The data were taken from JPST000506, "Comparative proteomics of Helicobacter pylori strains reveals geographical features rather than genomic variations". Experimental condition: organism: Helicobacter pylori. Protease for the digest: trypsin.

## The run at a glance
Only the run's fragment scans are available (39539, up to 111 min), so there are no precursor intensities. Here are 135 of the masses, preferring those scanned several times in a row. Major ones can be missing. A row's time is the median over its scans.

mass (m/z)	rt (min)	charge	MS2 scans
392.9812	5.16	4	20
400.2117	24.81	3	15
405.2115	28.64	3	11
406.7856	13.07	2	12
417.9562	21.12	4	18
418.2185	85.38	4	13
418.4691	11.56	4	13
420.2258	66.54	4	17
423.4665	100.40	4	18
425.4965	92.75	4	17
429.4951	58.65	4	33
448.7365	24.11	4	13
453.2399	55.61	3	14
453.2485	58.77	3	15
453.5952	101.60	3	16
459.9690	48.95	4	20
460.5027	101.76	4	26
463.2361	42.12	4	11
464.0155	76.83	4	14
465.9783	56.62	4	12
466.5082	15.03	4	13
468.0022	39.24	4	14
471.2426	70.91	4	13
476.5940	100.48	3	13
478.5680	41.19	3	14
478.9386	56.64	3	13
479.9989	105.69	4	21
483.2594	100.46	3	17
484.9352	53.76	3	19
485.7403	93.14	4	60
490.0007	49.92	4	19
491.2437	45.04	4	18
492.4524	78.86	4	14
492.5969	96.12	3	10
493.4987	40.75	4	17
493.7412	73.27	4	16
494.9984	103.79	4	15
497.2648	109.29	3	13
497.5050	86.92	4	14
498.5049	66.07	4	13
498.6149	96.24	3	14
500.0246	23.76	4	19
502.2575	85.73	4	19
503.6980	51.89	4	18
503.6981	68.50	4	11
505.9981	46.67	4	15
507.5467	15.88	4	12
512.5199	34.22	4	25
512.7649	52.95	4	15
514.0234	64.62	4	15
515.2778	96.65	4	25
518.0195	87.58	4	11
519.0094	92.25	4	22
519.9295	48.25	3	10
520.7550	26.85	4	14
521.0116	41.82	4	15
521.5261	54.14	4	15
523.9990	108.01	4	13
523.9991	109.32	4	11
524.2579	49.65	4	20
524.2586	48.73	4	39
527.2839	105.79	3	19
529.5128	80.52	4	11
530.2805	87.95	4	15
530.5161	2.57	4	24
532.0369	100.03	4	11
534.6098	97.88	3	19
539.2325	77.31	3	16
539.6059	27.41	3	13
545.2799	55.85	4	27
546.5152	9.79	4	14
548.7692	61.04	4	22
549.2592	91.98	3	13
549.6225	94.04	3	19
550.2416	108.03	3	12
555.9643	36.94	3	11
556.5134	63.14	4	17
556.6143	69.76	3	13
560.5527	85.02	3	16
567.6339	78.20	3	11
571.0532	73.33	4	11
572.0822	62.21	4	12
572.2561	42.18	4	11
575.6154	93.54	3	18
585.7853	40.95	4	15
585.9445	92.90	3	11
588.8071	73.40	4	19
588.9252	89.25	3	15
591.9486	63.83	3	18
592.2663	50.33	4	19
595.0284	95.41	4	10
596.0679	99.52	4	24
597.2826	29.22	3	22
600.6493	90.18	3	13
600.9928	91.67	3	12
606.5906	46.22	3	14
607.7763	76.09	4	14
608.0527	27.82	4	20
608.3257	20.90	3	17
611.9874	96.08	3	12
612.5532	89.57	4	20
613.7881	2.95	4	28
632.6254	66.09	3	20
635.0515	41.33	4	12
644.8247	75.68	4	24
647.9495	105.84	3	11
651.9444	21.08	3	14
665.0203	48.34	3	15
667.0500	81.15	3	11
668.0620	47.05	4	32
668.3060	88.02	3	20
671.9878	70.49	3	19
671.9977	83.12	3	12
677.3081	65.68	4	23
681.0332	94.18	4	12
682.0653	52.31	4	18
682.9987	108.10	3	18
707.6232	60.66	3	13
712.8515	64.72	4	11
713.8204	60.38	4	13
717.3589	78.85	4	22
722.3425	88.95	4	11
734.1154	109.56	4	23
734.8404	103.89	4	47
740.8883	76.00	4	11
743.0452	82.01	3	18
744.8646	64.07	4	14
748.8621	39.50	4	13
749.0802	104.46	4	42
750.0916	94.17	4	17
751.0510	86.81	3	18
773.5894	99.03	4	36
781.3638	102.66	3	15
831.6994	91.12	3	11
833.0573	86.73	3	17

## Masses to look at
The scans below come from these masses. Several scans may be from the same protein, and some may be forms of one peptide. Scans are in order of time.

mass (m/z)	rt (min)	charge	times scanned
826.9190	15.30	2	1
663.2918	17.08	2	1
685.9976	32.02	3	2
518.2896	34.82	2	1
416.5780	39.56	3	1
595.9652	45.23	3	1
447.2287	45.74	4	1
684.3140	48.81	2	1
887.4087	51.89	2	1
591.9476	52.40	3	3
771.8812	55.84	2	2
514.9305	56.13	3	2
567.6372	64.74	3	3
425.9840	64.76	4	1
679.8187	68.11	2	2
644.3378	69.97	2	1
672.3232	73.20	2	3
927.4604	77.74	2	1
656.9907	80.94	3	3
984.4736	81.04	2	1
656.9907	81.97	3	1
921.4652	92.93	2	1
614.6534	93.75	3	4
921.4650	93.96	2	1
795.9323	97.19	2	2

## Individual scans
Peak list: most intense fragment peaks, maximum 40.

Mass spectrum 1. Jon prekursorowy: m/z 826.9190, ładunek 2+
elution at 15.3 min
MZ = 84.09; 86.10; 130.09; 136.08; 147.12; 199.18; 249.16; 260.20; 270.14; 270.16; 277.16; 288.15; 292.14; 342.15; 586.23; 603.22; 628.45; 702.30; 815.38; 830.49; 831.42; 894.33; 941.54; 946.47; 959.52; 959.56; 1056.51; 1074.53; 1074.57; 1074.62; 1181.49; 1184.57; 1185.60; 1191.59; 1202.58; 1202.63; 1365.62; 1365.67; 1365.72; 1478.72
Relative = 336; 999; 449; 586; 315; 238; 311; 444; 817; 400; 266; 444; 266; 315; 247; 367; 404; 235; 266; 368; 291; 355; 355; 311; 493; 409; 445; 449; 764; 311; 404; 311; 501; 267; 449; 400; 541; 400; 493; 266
ID: SSLYQDESDRVLIK
P(correct): 0.99
Protein: Arginine--tRNA ligase (argS, A0A7K1NYI5)
Assigned peaks:
130.09: y1-NH3
260.20: y2
270.14: b3-H2O
288.15: b3
628.45: y5
830.49: y7
941.54: y8-H2O
959.56: y8
1074.57: y9
1181.49: b10
1185.60: y10-NH3
1202.63: y10
1365.72: y11

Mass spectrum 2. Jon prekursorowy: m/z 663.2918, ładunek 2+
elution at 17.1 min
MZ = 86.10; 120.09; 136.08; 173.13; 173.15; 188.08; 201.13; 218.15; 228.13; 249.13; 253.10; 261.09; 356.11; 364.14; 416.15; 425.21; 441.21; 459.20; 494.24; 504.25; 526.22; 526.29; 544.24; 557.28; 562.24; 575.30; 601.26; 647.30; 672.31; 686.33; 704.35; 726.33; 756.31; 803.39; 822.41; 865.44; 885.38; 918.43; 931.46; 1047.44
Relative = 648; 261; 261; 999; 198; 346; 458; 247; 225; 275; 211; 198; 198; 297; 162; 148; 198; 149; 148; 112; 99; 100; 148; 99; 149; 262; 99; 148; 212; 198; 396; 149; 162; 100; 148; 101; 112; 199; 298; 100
ID: MEFDLQHDYK
P(correct): 0.90
Protein: Anthranilate synthase component 1 (trpE, O25869)
Assigned peaks:
261.09: b2
425.21: y3
544.24: y4-H2O
672.31: y5-H2O
803.39: y6
918.43: y7

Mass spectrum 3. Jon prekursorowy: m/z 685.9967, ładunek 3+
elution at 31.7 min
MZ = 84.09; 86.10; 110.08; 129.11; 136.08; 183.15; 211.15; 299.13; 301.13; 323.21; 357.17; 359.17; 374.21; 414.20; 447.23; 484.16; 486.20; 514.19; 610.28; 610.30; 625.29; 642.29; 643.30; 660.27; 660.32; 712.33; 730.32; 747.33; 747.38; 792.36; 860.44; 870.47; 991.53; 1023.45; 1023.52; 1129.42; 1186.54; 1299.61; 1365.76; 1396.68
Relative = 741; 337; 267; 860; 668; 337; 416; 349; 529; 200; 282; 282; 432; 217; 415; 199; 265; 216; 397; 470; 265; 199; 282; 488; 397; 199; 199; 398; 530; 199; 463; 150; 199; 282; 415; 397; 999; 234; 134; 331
ID: KQDSSNPIYYIHYANSR
P(correct): 0.99
Protein: Arginine--tRNA ligase (argS, A0A7K1NYI5)
Assigned peaks:
299.13: internal SNP
359.17: y3-NH3
374.21: internal PIY
447.23: y4
610.30: y5
642.29: b6-H2O
643.30: y16(3+)
730.32: y6-NH3
747.33: y6
747.38: y12-NH3(2+)
860.44: y7
870.47: b8
1023.52: y8
1186.54: y9
1299.61: y10
1396.68: y11

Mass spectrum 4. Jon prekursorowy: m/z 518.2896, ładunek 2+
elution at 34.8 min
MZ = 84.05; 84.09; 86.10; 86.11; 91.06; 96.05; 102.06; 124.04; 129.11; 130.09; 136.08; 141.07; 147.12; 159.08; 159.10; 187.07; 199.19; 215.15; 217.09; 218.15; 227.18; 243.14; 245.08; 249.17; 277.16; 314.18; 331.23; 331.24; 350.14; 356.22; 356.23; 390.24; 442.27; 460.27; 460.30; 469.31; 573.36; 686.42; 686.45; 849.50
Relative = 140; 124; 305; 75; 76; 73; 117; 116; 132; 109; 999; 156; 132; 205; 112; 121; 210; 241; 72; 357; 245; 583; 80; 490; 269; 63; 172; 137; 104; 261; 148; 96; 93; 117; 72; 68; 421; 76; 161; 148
ID: GEYIIEIAK
P(correct): 0.99
Protein: Arginine--tRNA ligase (argS, A0A7K1NYI5)
Assigned peaks:
147.12: y1
159.08: a2
187.07: b2
218.15: y2
314.18: internal EIA
331.23: y3
350.14: b3
356.22: internal IIE
390.24: internal YII
442.27: y4-H2O
460.27: y4
573.36: y5
686.45: y6
849.50: y7

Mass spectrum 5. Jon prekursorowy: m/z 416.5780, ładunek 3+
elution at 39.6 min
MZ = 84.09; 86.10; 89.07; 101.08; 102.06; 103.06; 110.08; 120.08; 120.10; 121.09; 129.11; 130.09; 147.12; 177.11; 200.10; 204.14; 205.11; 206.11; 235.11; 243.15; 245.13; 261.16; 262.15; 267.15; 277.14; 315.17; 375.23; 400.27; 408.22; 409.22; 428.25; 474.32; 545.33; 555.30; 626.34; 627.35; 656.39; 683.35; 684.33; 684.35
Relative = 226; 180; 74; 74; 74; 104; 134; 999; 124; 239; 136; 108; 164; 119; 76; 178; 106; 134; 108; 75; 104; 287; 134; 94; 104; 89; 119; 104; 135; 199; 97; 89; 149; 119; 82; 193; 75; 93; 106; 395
ID: KGEIFQAVLSR
P(correct): 0.90
Protein: Anthranilate synthase component 1 (trpE, O25869)
Assigned peaks:
102.06: imm. E
129.11: imm. R
245.13: y2-NH3
262.15: y2
315.17: b3
375.23: y3
428.25: b4
474.32: y4
545.33: y5
656.39: y6-NH3
Likely co-fragmented peptide: FGAFFGGK, 2+, precursor 415.72. Ions: y2 204.14, y4 408.22, y5 555.30, y6 626.34, y7 683.35

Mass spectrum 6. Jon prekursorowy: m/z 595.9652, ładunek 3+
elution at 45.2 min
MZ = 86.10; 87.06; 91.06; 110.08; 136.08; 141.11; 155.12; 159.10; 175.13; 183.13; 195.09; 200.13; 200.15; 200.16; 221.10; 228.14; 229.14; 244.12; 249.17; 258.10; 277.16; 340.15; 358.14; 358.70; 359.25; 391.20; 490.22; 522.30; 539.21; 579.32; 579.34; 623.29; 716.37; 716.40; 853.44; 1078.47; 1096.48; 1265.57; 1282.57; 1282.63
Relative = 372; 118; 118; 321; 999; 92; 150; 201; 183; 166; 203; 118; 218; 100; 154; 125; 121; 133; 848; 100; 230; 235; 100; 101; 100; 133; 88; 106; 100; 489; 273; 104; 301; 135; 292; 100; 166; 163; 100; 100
ID: YINIWGADHHGYIAR
P(correct): 0.99
Protein: Arginine--tRNA ligase (argS, A0A7K1NYI5)
Assigned peaks:
228.14: y2-H2O
229.14: y2-NH3
249.17: a2
277.16: b2
358.70: y6(2+)
359.25: y3
391.20: b3
522.30: y4
579.32: y5
716.37: y6
853.44: y7
1265.57: y11-NH3
1282.63: y11

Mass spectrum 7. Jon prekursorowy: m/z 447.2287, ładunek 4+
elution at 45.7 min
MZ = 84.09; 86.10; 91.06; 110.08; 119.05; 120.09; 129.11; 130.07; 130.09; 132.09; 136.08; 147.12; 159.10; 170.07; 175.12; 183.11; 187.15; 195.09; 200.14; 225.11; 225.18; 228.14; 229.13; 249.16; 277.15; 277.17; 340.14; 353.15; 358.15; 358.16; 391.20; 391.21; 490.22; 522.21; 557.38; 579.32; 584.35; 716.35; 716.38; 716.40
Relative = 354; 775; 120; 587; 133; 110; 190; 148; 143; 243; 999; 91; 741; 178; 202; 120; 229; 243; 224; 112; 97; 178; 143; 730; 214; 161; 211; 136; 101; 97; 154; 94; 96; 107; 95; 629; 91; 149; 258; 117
The same neutral mass as scan 6, in a different charge state. Shared peaks include that scan's b2, b3, y5 and y6.
ID: YINIWGADHHGYIAR
P(correct): 0.90
Protein: Arginine--tRNA ligase (argS, A0A7K1NYI5)
Assigned peaks:
277.15: b2
358.15: internal HGY
391.20: b3
579.32: y5
716.38: y6

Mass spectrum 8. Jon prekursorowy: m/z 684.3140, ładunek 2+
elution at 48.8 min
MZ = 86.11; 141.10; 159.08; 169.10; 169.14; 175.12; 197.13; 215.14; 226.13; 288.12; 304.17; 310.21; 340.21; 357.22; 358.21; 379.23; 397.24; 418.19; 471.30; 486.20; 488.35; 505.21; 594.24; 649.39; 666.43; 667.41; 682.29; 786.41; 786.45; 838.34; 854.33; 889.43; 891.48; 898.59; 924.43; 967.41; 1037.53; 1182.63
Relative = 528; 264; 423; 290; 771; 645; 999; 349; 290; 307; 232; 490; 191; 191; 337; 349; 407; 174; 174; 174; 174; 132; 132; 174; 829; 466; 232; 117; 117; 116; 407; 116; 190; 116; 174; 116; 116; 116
ID: SAEILGAC(+57.02)FDER
P(correct): 0.90
Protein: a variant or close relative of Anthranilate synthase component 1 (trpE, O25869)
Assigned peaks:
159.08: b2
175.12: y1
288.12: b3
304.17: y2
854.33: y7
967.41: y8

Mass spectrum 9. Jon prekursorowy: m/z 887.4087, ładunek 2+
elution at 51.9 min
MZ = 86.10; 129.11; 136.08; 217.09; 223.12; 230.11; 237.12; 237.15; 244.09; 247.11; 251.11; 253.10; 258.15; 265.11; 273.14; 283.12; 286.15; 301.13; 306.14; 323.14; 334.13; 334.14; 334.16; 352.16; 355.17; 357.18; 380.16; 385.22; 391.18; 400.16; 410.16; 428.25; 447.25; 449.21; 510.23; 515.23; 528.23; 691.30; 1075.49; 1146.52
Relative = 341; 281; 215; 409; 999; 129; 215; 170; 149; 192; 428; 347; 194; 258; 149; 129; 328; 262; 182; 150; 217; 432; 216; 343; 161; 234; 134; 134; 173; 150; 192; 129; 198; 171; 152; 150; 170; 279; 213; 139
ID: SYTYLAGDIVYHDEK
P(correct): 0.99
Protein: Arginine--tRNA ligase (argS, A0A7K1NYI5)
Assigned peaks:
223.12: a2
244.09: internal AGD
251.11: b2
258.15: y2-H2O
334.14: b3-H2O
352.16: b3
357.18: internal LAGD
391.18: y3
510.23: y4-H2O
515.23: b4
528.23: y4
691.30: y5
1075.49: y9
1146.52: y10

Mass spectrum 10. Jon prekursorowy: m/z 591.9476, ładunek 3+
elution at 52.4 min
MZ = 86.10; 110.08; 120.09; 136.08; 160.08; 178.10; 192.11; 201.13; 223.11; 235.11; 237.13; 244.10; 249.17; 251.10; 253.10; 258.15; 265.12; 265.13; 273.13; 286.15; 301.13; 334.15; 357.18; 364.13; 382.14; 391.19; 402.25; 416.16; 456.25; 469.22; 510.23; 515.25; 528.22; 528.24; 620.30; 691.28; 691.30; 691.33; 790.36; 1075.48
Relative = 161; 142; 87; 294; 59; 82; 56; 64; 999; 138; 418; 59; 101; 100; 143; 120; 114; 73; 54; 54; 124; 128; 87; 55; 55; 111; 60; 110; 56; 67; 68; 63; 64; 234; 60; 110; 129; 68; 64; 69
The same neutral mass as scan 9, in a different charge state. The peaks in common include that scan's b2, y3, y4, y5 and y9.
ID: SYTYLAGDIVYHDEK
P(correct): 0.90
Protein: Arginine--tRNA ligase (argS, A0A7K1NYI5)
Assigned peaks:
223.11: a2
251.10: b2
258.15: y2-H2O
334.15: b3-H2O
357.18: internal LAGD
391.19: y3
416.16: internal YHD
510.23: y4-H2O
528.24: y4
691.30: y5
790.36: y6
1075.48: y9

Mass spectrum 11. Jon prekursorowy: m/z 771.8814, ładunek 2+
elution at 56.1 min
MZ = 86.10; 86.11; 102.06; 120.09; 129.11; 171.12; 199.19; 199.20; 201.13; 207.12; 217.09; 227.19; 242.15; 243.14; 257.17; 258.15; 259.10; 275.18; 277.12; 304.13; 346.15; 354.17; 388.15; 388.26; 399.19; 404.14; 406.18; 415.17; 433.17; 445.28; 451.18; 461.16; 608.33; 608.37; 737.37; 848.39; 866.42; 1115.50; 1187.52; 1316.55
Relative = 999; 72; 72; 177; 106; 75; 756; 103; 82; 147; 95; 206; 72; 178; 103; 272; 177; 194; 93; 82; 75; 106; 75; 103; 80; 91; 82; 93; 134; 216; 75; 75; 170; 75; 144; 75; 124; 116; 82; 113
ID: IIESSFEEYGLQK
P(correct): 0.99
Protein: Arginine--tRNA ligase (argS, A0A7K1NYI5)
Assigned peaks:
199.19: a2
258.15: y2-NH3
275.18: y2
388.26: y3
445.28: y4
451.18: internal ESSF
608.33: y5
737.37: y6
848.39: y7-H2O
866.42: y7
1187.52: y10

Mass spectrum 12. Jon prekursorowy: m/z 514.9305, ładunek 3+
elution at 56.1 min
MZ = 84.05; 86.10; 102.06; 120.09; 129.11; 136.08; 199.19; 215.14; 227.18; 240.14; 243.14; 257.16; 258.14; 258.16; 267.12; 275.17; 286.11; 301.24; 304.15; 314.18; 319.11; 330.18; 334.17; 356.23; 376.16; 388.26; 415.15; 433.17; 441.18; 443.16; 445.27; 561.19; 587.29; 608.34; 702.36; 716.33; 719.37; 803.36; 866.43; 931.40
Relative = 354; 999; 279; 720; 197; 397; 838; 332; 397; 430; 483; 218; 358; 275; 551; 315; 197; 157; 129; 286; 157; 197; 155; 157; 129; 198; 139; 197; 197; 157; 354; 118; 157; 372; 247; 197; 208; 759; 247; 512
Same neutral mass as scan 11, at another charge and at about the same time. The peaks in common include that scan's y2, y3 and y7.
ID: IIESSFEEYGLQK
P(correct): 0.99
Protein: Arginine--tRNA ligase (argS, A0A7K1NYI5)
Assigned peaks:
227.18: b2
257.16: y2-H2O
275.17: y2
334.17: internal YGL
388.26: y3
608.34: y5
719.37: y6-H2O
866.43: y7

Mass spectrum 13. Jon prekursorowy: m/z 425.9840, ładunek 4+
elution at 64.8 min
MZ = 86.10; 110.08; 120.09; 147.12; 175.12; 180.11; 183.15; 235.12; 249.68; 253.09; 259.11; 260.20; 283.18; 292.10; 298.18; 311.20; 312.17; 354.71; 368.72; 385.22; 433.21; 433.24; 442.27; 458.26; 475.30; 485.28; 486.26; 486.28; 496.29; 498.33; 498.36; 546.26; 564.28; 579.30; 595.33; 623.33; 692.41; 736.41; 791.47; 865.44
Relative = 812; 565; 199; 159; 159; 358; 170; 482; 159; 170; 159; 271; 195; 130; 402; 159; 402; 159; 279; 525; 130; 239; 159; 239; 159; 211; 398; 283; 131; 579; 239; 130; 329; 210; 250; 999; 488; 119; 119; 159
ID: RLDTHLEFDVNTLK
P(correct): 0.99
Protein: Arginine--tRNA ligase (argS, A0A7K1NYI5)
Assigned peaks:
235.12: b4-NH3(2+)
260.20: y2
312.17: b5(2+)
368.72: b6(2+)
385.22: b3
433.24: b7(2+)
458.26: y4-NH3
475.30: y4
486.26: b4
564.28: b9(2+)
595.33: a5
623.33: b5
736.41: b6
865.44: b7

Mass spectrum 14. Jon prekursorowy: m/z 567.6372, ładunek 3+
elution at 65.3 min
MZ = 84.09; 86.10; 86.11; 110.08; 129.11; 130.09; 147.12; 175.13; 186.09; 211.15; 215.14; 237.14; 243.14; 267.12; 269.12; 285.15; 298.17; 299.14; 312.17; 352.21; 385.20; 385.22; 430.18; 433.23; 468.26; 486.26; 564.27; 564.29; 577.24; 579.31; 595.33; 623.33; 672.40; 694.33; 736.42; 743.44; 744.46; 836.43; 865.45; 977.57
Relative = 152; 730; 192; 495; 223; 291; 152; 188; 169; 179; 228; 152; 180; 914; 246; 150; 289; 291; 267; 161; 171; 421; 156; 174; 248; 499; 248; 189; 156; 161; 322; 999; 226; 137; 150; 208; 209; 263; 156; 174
The same neutral mass as scan 13, at another charge and at about the same time. Recurring here: that scan's b3, b4, b5, b5(2+), b6, b7, b7(2+) and b9(2+).
ID: RLDTHLEFDVNTLK
P(correct): 0.99
Protein: Arginine--tRNA ligase (argS, A0A7K1NYI5)
Assigned peaks:
130.09: y1-NH3
147.12: y1
312.17: b5(2+)
385.22: b3
433.23: b7(2+)
468.26: b4-H2O
486.26: b4
564.27: b9(2+)
595.33: a5
623.33: b5
736.42: b6
836.43: y7
865.45: b7

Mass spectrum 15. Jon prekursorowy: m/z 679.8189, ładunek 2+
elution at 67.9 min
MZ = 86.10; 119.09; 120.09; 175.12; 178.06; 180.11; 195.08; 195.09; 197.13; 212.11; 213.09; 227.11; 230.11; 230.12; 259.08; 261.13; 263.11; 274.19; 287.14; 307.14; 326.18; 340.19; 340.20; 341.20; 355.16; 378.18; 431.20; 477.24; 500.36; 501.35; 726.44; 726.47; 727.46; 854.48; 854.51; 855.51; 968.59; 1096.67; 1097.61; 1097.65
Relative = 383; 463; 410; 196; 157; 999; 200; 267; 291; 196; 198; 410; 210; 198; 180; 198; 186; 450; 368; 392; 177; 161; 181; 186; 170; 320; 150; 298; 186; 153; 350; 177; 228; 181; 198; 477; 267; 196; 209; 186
ID: TQGFFDSVVAC(+57.02)K
P(correct): 0.90
Protein: a variant or close relative of Arginine--tRNA ligase (argS, A0A7K1NYI5)
Assigned peaks:
213.09: b2-NH3
230.11: b2
287.14: b3
307.14: y2
378.18: y3
477.24: y4

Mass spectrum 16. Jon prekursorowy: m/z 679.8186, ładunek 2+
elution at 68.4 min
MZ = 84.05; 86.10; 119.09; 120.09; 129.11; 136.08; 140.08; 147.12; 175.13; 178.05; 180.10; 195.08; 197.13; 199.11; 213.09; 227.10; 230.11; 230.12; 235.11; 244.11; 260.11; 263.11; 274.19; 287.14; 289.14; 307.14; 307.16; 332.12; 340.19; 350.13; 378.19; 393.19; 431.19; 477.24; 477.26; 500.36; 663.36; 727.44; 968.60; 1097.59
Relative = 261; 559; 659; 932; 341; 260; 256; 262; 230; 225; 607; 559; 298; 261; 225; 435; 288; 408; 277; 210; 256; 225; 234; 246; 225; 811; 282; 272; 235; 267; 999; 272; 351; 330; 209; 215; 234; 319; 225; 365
Same precursor as scan 15. Shared peaks include scan 15's b2, b3, y2, y3 and y4.
ID: TQGFFDSVVAC(+57.02)K
P(correct): 0.99
Protein: a variant or close relative of Arginine--tRNA ligase (argS, A0A7K1NYI5)
Assigned peaks:
129.11: y1-H2O
147.12: y1
213.09: b2-NH3
230.11: b2
287.14: b3
289.14: y2-H2O
307.14: y2
350.13: internal FDS
378.19: y3
477.24: y4
663.36: y6

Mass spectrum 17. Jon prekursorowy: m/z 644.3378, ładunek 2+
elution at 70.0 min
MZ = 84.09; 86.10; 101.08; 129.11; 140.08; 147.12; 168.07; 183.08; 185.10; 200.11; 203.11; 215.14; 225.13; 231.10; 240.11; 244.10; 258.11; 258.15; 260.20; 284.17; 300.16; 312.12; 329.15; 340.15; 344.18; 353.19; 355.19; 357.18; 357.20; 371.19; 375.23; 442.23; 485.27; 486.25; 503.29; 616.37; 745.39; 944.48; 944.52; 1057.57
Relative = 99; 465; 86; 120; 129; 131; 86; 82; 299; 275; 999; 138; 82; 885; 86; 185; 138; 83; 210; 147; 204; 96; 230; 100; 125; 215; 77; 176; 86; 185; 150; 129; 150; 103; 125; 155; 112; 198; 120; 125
ID: TEIAQELQDLK
P(correct): 0.99
Protein: Anthranilate synthase component 1 (trpE, O25869)
Assigned peaks:
147.12: y1
200.11: internal AQ
203.11: a2
231.10: b2
244.10: internal QD
258.11: internal QE
260.20: y2
300.16: y5-NH3(2+)
329.15: internal AQE
344.18: b3
353.19: internal QEL-H2O
357.18: internal LQD
357.20: y3-H2O
371.19: internal QEL
375.23: y3
442.23: internal EIAQ
485.27: y4-H2O
486.25: y4-NH3
503.29: y4
616.37: y5
745.39: y6
944.52: y8
1057.57: y9

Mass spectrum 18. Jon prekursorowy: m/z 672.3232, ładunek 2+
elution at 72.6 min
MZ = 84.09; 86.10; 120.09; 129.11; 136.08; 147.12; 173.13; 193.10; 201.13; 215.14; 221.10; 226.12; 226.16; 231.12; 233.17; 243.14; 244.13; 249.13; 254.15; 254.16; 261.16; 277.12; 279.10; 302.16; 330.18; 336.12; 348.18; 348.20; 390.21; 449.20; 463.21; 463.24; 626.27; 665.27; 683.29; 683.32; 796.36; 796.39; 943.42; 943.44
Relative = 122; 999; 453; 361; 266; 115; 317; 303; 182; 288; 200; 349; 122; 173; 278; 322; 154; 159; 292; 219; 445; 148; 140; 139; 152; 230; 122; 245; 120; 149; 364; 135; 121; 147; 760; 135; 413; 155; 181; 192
ID: ASLEFLGYDSNK
P(correct): 0.99
Protein: a variant or close relative of Arginine--tRNA ligase (argS, A0A7K1NYI5)
Assigned peaks:
243.14: y2-H2O
244.13: y2-NH3
254.15: b3-H2O
330.18: y3-H2O
348.18: y3
449.20: internal LGYD
463.21: y4
626.27: y5
665.27: y6-H2O
683.29: y6
796.39: y7
943.44: y8

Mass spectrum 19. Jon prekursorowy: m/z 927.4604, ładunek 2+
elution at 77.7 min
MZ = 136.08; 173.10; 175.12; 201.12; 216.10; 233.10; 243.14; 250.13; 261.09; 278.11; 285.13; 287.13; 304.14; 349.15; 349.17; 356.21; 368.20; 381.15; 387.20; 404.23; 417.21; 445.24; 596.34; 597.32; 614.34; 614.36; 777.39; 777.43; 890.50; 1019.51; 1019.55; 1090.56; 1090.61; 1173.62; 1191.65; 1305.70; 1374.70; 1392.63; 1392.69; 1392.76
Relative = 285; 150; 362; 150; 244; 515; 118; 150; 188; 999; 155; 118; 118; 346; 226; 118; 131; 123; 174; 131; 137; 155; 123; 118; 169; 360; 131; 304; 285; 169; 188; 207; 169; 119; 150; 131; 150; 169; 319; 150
ID: YNALSNTAEIYPIAGTR
P(correct): 0.99
Protein: a variant or close relative of Anthranilate synthase component 1 (trpE, O25869)
Assigned peaks:
136.08: a1
175.12: y1
201.12: internal LS
216.10: internal NT
243.14: internal EI
250.13: a2
261.09: b2-NH3
278.11: b2
349.15: b3
387.20: y4-NH3
404.23: y4
445.24: internal YPIA
596.34: y11(2+)
597.32: y6-NH3
614.36: y6
777.43: y7
890.50: y8
1019.55: y9
1090.61: y10
1173.62: y11-H2O
1191.65: y11
1305.70: y12
1374.70: y13-H2O
1392.69: y13

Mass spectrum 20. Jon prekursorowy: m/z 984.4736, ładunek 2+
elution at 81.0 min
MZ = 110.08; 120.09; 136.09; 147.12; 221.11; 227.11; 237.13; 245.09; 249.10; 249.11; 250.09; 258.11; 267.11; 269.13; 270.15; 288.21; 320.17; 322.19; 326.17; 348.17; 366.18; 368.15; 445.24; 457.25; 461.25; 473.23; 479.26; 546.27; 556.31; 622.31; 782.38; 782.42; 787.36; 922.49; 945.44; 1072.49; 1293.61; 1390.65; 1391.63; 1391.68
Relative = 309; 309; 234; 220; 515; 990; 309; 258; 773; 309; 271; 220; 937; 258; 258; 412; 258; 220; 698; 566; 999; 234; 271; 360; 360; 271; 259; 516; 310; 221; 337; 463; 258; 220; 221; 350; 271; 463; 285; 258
ID: EHVLQESVTYPEVFYK
P(correct): 0.99
Protein: Arginine--tRNA ligase (argS, A0A7K1NYI5)
Assigned peaks:
249.10: b2-H2O
267.11: b2
326.17: internal PEV
348.17: b3-H2O
366.18: b3
457.25: y3
461.25: b4-H2O
479.26: b4
556.31: y4
782.42: y6
922.49: b8
945.44: y7

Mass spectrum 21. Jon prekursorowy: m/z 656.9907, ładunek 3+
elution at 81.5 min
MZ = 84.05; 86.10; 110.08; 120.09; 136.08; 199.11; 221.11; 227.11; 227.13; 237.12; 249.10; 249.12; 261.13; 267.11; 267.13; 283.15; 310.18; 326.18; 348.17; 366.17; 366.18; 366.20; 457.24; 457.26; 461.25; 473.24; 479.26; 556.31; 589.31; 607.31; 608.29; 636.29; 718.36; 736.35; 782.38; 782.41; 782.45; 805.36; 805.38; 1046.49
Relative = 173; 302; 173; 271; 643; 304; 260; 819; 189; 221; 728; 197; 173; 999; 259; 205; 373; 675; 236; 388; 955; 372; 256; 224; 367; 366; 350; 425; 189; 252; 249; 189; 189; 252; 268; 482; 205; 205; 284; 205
ID: EHVLQESVTYPEVFYK with an M+1 precursor
P(correct): 0.99
Protein: Arginine--tRNA ligase (argS, A0A7K1NYI5)
Assigned peaks:
249.10: b2-H2O
267.11: b2
310.18: y2
348.17: b3-H2O
366.18: b3
457.24: y3
461.25: b4-H2O
473.24: y7(2+)
479.26: b4
556.31: y4
589.31: b5-H2O
607.31: b5
608.29: y10-NH3(2+)
636.29: internal PEVFY
718.36: b6-H2O
736.35: b6
782.41: y6
805.38: b7-H2O
1046.49: y8

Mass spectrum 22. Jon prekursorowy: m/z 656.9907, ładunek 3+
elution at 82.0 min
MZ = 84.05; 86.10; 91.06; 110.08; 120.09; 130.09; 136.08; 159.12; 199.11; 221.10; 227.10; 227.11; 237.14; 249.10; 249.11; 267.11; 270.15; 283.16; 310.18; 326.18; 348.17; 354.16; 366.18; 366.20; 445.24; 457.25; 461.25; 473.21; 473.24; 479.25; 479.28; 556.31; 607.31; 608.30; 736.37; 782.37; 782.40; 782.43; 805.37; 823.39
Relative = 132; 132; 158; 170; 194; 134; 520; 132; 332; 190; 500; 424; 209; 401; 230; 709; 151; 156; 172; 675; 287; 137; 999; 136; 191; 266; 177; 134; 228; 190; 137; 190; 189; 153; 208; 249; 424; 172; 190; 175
ID: EHVLQESVTYPEVFYK with an M+1 precursor
P(correct): 0.99
Protein: Arginine--tRNA ligase (argS, A0A7K1NYI5)
Assigned peaks:
199.11: internal PE-CO
227.10: internal PE
237.14: internal HV
249.10: b2-H2O
267.11: b2
270.15: y4-NH3(2+)
310.18: y2
326.18: internal PEV
348.17: b3-H2O
366.18: b3
457.25: y3
461.25: b4-H2O
473.24: y7(2+)
479.25: b4
556.31: y4
607.31: b5
608.30: y10-NH3(2+)
736.37: b6
782.40: y6
805.37: b7-H2O
823.39: b7

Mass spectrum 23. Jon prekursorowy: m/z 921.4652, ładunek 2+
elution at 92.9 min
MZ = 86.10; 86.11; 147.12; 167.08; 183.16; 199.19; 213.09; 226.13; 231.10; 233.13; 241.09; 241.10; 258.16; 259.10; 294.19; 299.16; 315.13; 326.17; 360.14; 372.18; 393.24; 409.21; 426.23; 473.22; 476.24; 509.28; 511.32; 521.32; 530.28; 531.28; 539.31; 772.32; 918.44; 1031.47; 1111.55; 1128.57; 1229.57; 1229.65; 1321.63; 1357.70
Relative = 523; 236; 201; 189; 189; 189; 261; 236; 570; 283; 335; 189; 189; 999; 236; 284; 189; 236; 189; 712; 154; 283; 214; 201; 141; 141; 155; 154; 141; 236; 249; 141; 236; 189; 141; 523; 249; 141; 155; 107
ID: EEILQTPLTNLNAEEK
P(correct): 0.90
Protein: Arginine--tRNA ligase (argS, A0A7K1NYI5)
Assigned peaks:
231.10: a2
241.09: b2-H2O
259.10: b2
315.13: internal NAE
372.18: b3
426.23: internal PLTN
476.24: y4
918.44: y8
1111.55: y10-NH3
1128.57: y10
1229.65: y11
1357.70: y12

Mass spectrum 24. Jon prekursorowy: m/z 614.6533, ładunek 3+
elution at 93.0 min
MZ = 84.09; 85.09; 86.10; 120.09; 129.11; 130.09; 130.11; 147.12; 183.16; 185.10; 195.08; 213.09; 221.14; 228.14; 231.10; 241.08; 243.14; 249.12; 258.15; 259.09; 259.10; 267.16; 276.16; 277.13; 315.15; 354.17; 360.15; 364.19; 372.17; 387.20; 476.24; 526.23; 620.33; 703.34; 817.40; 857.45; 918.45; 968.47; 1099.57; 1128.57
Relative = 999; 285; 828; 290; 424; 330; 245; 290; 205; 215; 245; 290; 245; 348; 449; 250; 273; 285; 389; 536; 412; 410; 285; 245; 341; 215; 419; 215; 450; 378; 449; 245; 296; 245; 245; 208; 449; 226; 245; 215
The same neutral mass as scan 23, in a different charge state and at about the same time. Recurring here: that scan's b3, y4, y8 and y10.
ID: EEILQTPLTNLNAEEK
P(correct): 0.99
Protein: Arginine--tRNA ligase (argS, A0A7K1NYI5)
Assigned peaks:
231.10: a2
241.08: b2-H2O
258.15: y2-H2O
259.09: b2
276.16: y2
354.17: b3-H2O
372.17: b3
387.20: y3-H2O
476.24: y4
703.34: y6
817.40: y7
918.45: y8
1128.57: y10

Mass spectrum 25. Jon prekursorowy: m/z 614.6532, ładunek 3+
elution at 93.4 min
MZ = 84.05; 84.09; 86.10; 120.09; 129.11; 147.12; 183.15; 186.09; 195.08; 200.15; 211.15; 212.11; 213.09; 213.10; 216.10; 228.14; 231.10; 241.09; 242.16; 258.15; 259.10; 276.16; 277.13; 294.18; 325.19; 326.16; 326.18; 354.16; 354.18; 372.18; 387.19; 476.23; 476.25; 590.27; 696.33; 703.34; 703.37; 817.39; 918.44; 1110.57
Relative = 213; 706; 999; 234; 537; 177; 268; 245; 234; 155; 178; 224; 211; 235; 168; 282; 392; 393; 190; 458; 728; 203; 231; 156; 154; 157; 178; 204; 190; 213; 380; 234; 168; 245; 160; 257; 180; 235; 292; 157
Same precursor as scan 24 and at about the same time. Shared peaks include that scan's b2, b3, y2, y7 and y8.
ID: EEILQTPLTNLNAEEK
P(correct): 0.99
Protein: Arginine--tRNA ligase (argS, A0A7K1NYI5)
Assigned peaks:
231.10: a2
241.09: b2-H2O
258.15: y2-H2O
259.10: b2
276.16: y2
354.16: b3-H2O
372.18: b3
387.19: y3-H2O
476.23: y4
590.27: y5
703.37: y6
817.39: y7
918.44: y8
1110.57: y10-H2O

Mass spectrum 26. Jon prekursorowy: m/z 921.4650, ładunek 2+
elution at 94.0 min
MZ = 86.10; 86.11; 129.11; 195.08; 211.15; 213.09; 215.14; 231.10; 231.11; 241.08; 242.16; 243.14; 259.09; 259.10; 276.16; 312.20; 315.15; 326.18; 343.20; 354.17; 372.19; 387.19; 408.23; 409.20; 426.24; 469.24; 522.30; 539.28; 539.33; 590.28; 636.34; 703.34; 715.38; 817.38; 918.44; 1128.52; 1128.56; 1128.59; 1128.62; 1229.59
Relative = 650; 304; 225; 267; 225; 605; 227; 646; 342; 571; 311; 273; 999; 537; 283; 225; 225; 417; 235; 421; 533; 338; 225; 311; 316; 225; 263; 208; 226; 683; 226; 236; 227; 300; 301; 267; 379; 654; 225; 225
Same precursor as scan 23. The peaks in common include scan 23's b2, b3, y8 and y10.
ID: EEILQTPLTNLNAEEK
P(correct): 0.99
Protein: Arginine--tRNA ligase (argS, A0A7K1NYI5)
Assigned peaks:
211.15: internal PL
215.14: internal LT
231.10: a2
241.08: b2-H2O
259.09: b2
276.16: y2
343.20: internal LQT
354.17: b3-H2O
372.19: b3
387.19: y3-H2O
590.28: y5
703.34: y6
817.38: y7
918.44: y8
1128.59: y10
1229.59: y11

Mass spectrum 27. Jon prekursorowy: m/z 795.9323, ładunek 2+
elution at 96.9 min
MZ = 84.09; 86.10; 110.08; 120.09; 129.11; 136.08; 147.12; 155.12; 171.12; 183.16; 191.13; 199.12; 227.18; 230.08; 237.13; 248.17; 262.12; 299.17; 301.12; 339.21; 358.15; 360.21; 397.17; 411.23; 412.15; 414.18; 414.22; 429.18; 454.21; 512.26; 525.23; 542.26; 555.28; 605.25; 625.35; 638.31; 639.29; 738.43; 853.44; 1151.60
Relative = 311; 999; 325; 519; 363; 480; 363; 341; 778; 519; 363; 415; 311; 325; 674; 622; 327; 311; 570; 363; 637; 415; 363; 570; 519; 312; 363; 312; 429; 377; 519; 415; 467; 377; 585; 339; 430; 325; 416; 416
ID: TPIQDNALILTYTK
P(correct): 0.98
Protein: Anthranilate synthase component 1 (trpE, O25869)
Assigned peaks:
147.12: y1
171.12: a2
248.17: y2
299.17: internal NAL
411.23: y3
429.18: internal QDNA
512.26: y4
555.28: b5
625.35: y5
738.43: y6
853.44: b8
1151.60: y10

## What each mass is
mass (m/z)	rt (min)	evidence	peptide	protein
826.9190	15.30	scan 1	SSLYQDESDRVLIK	argS
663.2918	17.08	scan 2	MEFDLQHDYK	trpE
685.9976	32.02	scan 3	KQDSSNPIYYIHYANSR	argS
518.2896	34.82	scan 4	GEYIIEIAK	argS
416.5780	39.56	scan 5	KGEIFQAVLSR	trpE
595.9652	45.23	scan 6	YINIWGADHHGYIAR	argS
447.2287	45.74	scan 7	YINIWGADHHGYIAR	argS
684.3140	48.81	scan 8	SAEILGAC(+57.02)FDER	a variant or close relative of trpE
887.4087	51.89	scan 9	SYTYLAGDIVYHDEK	argS
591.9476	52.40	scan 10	SYTYLAGDIVYHDEK	argS
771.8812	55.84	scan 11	IIESSFEEYGLQK	argS
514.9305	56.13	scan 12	IIESSFEEYGLQK	argS
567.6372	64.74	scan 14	RLDTHLEFDVNTLK	argS
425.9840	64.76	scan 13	RLDTHLEFDVNTLK	argS
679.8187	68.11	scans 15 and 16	TQGFFDSVVAC(+57.02)K	a variant or close relative of argS
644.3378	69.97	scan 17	TEIAQELQDLK	trpE
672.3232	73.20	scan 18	ASLEFLGYDSNK	a variant or close relative of argS
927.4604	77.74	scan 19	YNALSNTAEIYPIAGTR	a variant or close relative of trpE
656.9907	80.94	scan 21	EHVLQESVTYPEVFYK with an M+1 precursor	argS
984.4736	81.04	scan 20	EHVLQESVTYPEVFYK	argS
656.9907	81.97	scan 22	EHVLQESVTYPEVFYK with an M+1 precursor	argS
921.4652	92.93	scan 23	EEILQTPLTNLNAEEK	argS
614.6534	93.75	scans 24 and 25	EEILQTPLTNLNAEEK	argS
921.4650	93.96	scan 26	EEILQTPLTNLNAEEK	argS
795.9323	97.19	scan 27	TPIQDNALILTYTK	trpE

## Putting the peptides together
- Scans 1, 3, 4, 6, 7, 9, 10, 11, 12, 13, 14, 15, 16, 18, 20, 21, 22, 23, 24, 25 and 26: 11 peptides of Arginine--tRNA ligase (argS, A0A7K1NYI5) or of its close relatives.
- Scans 2, 5, 8, 17, 19 and 27: 6 peptides of Anthranilate synthase component 1 (trpE, O25869) or of its close relatives.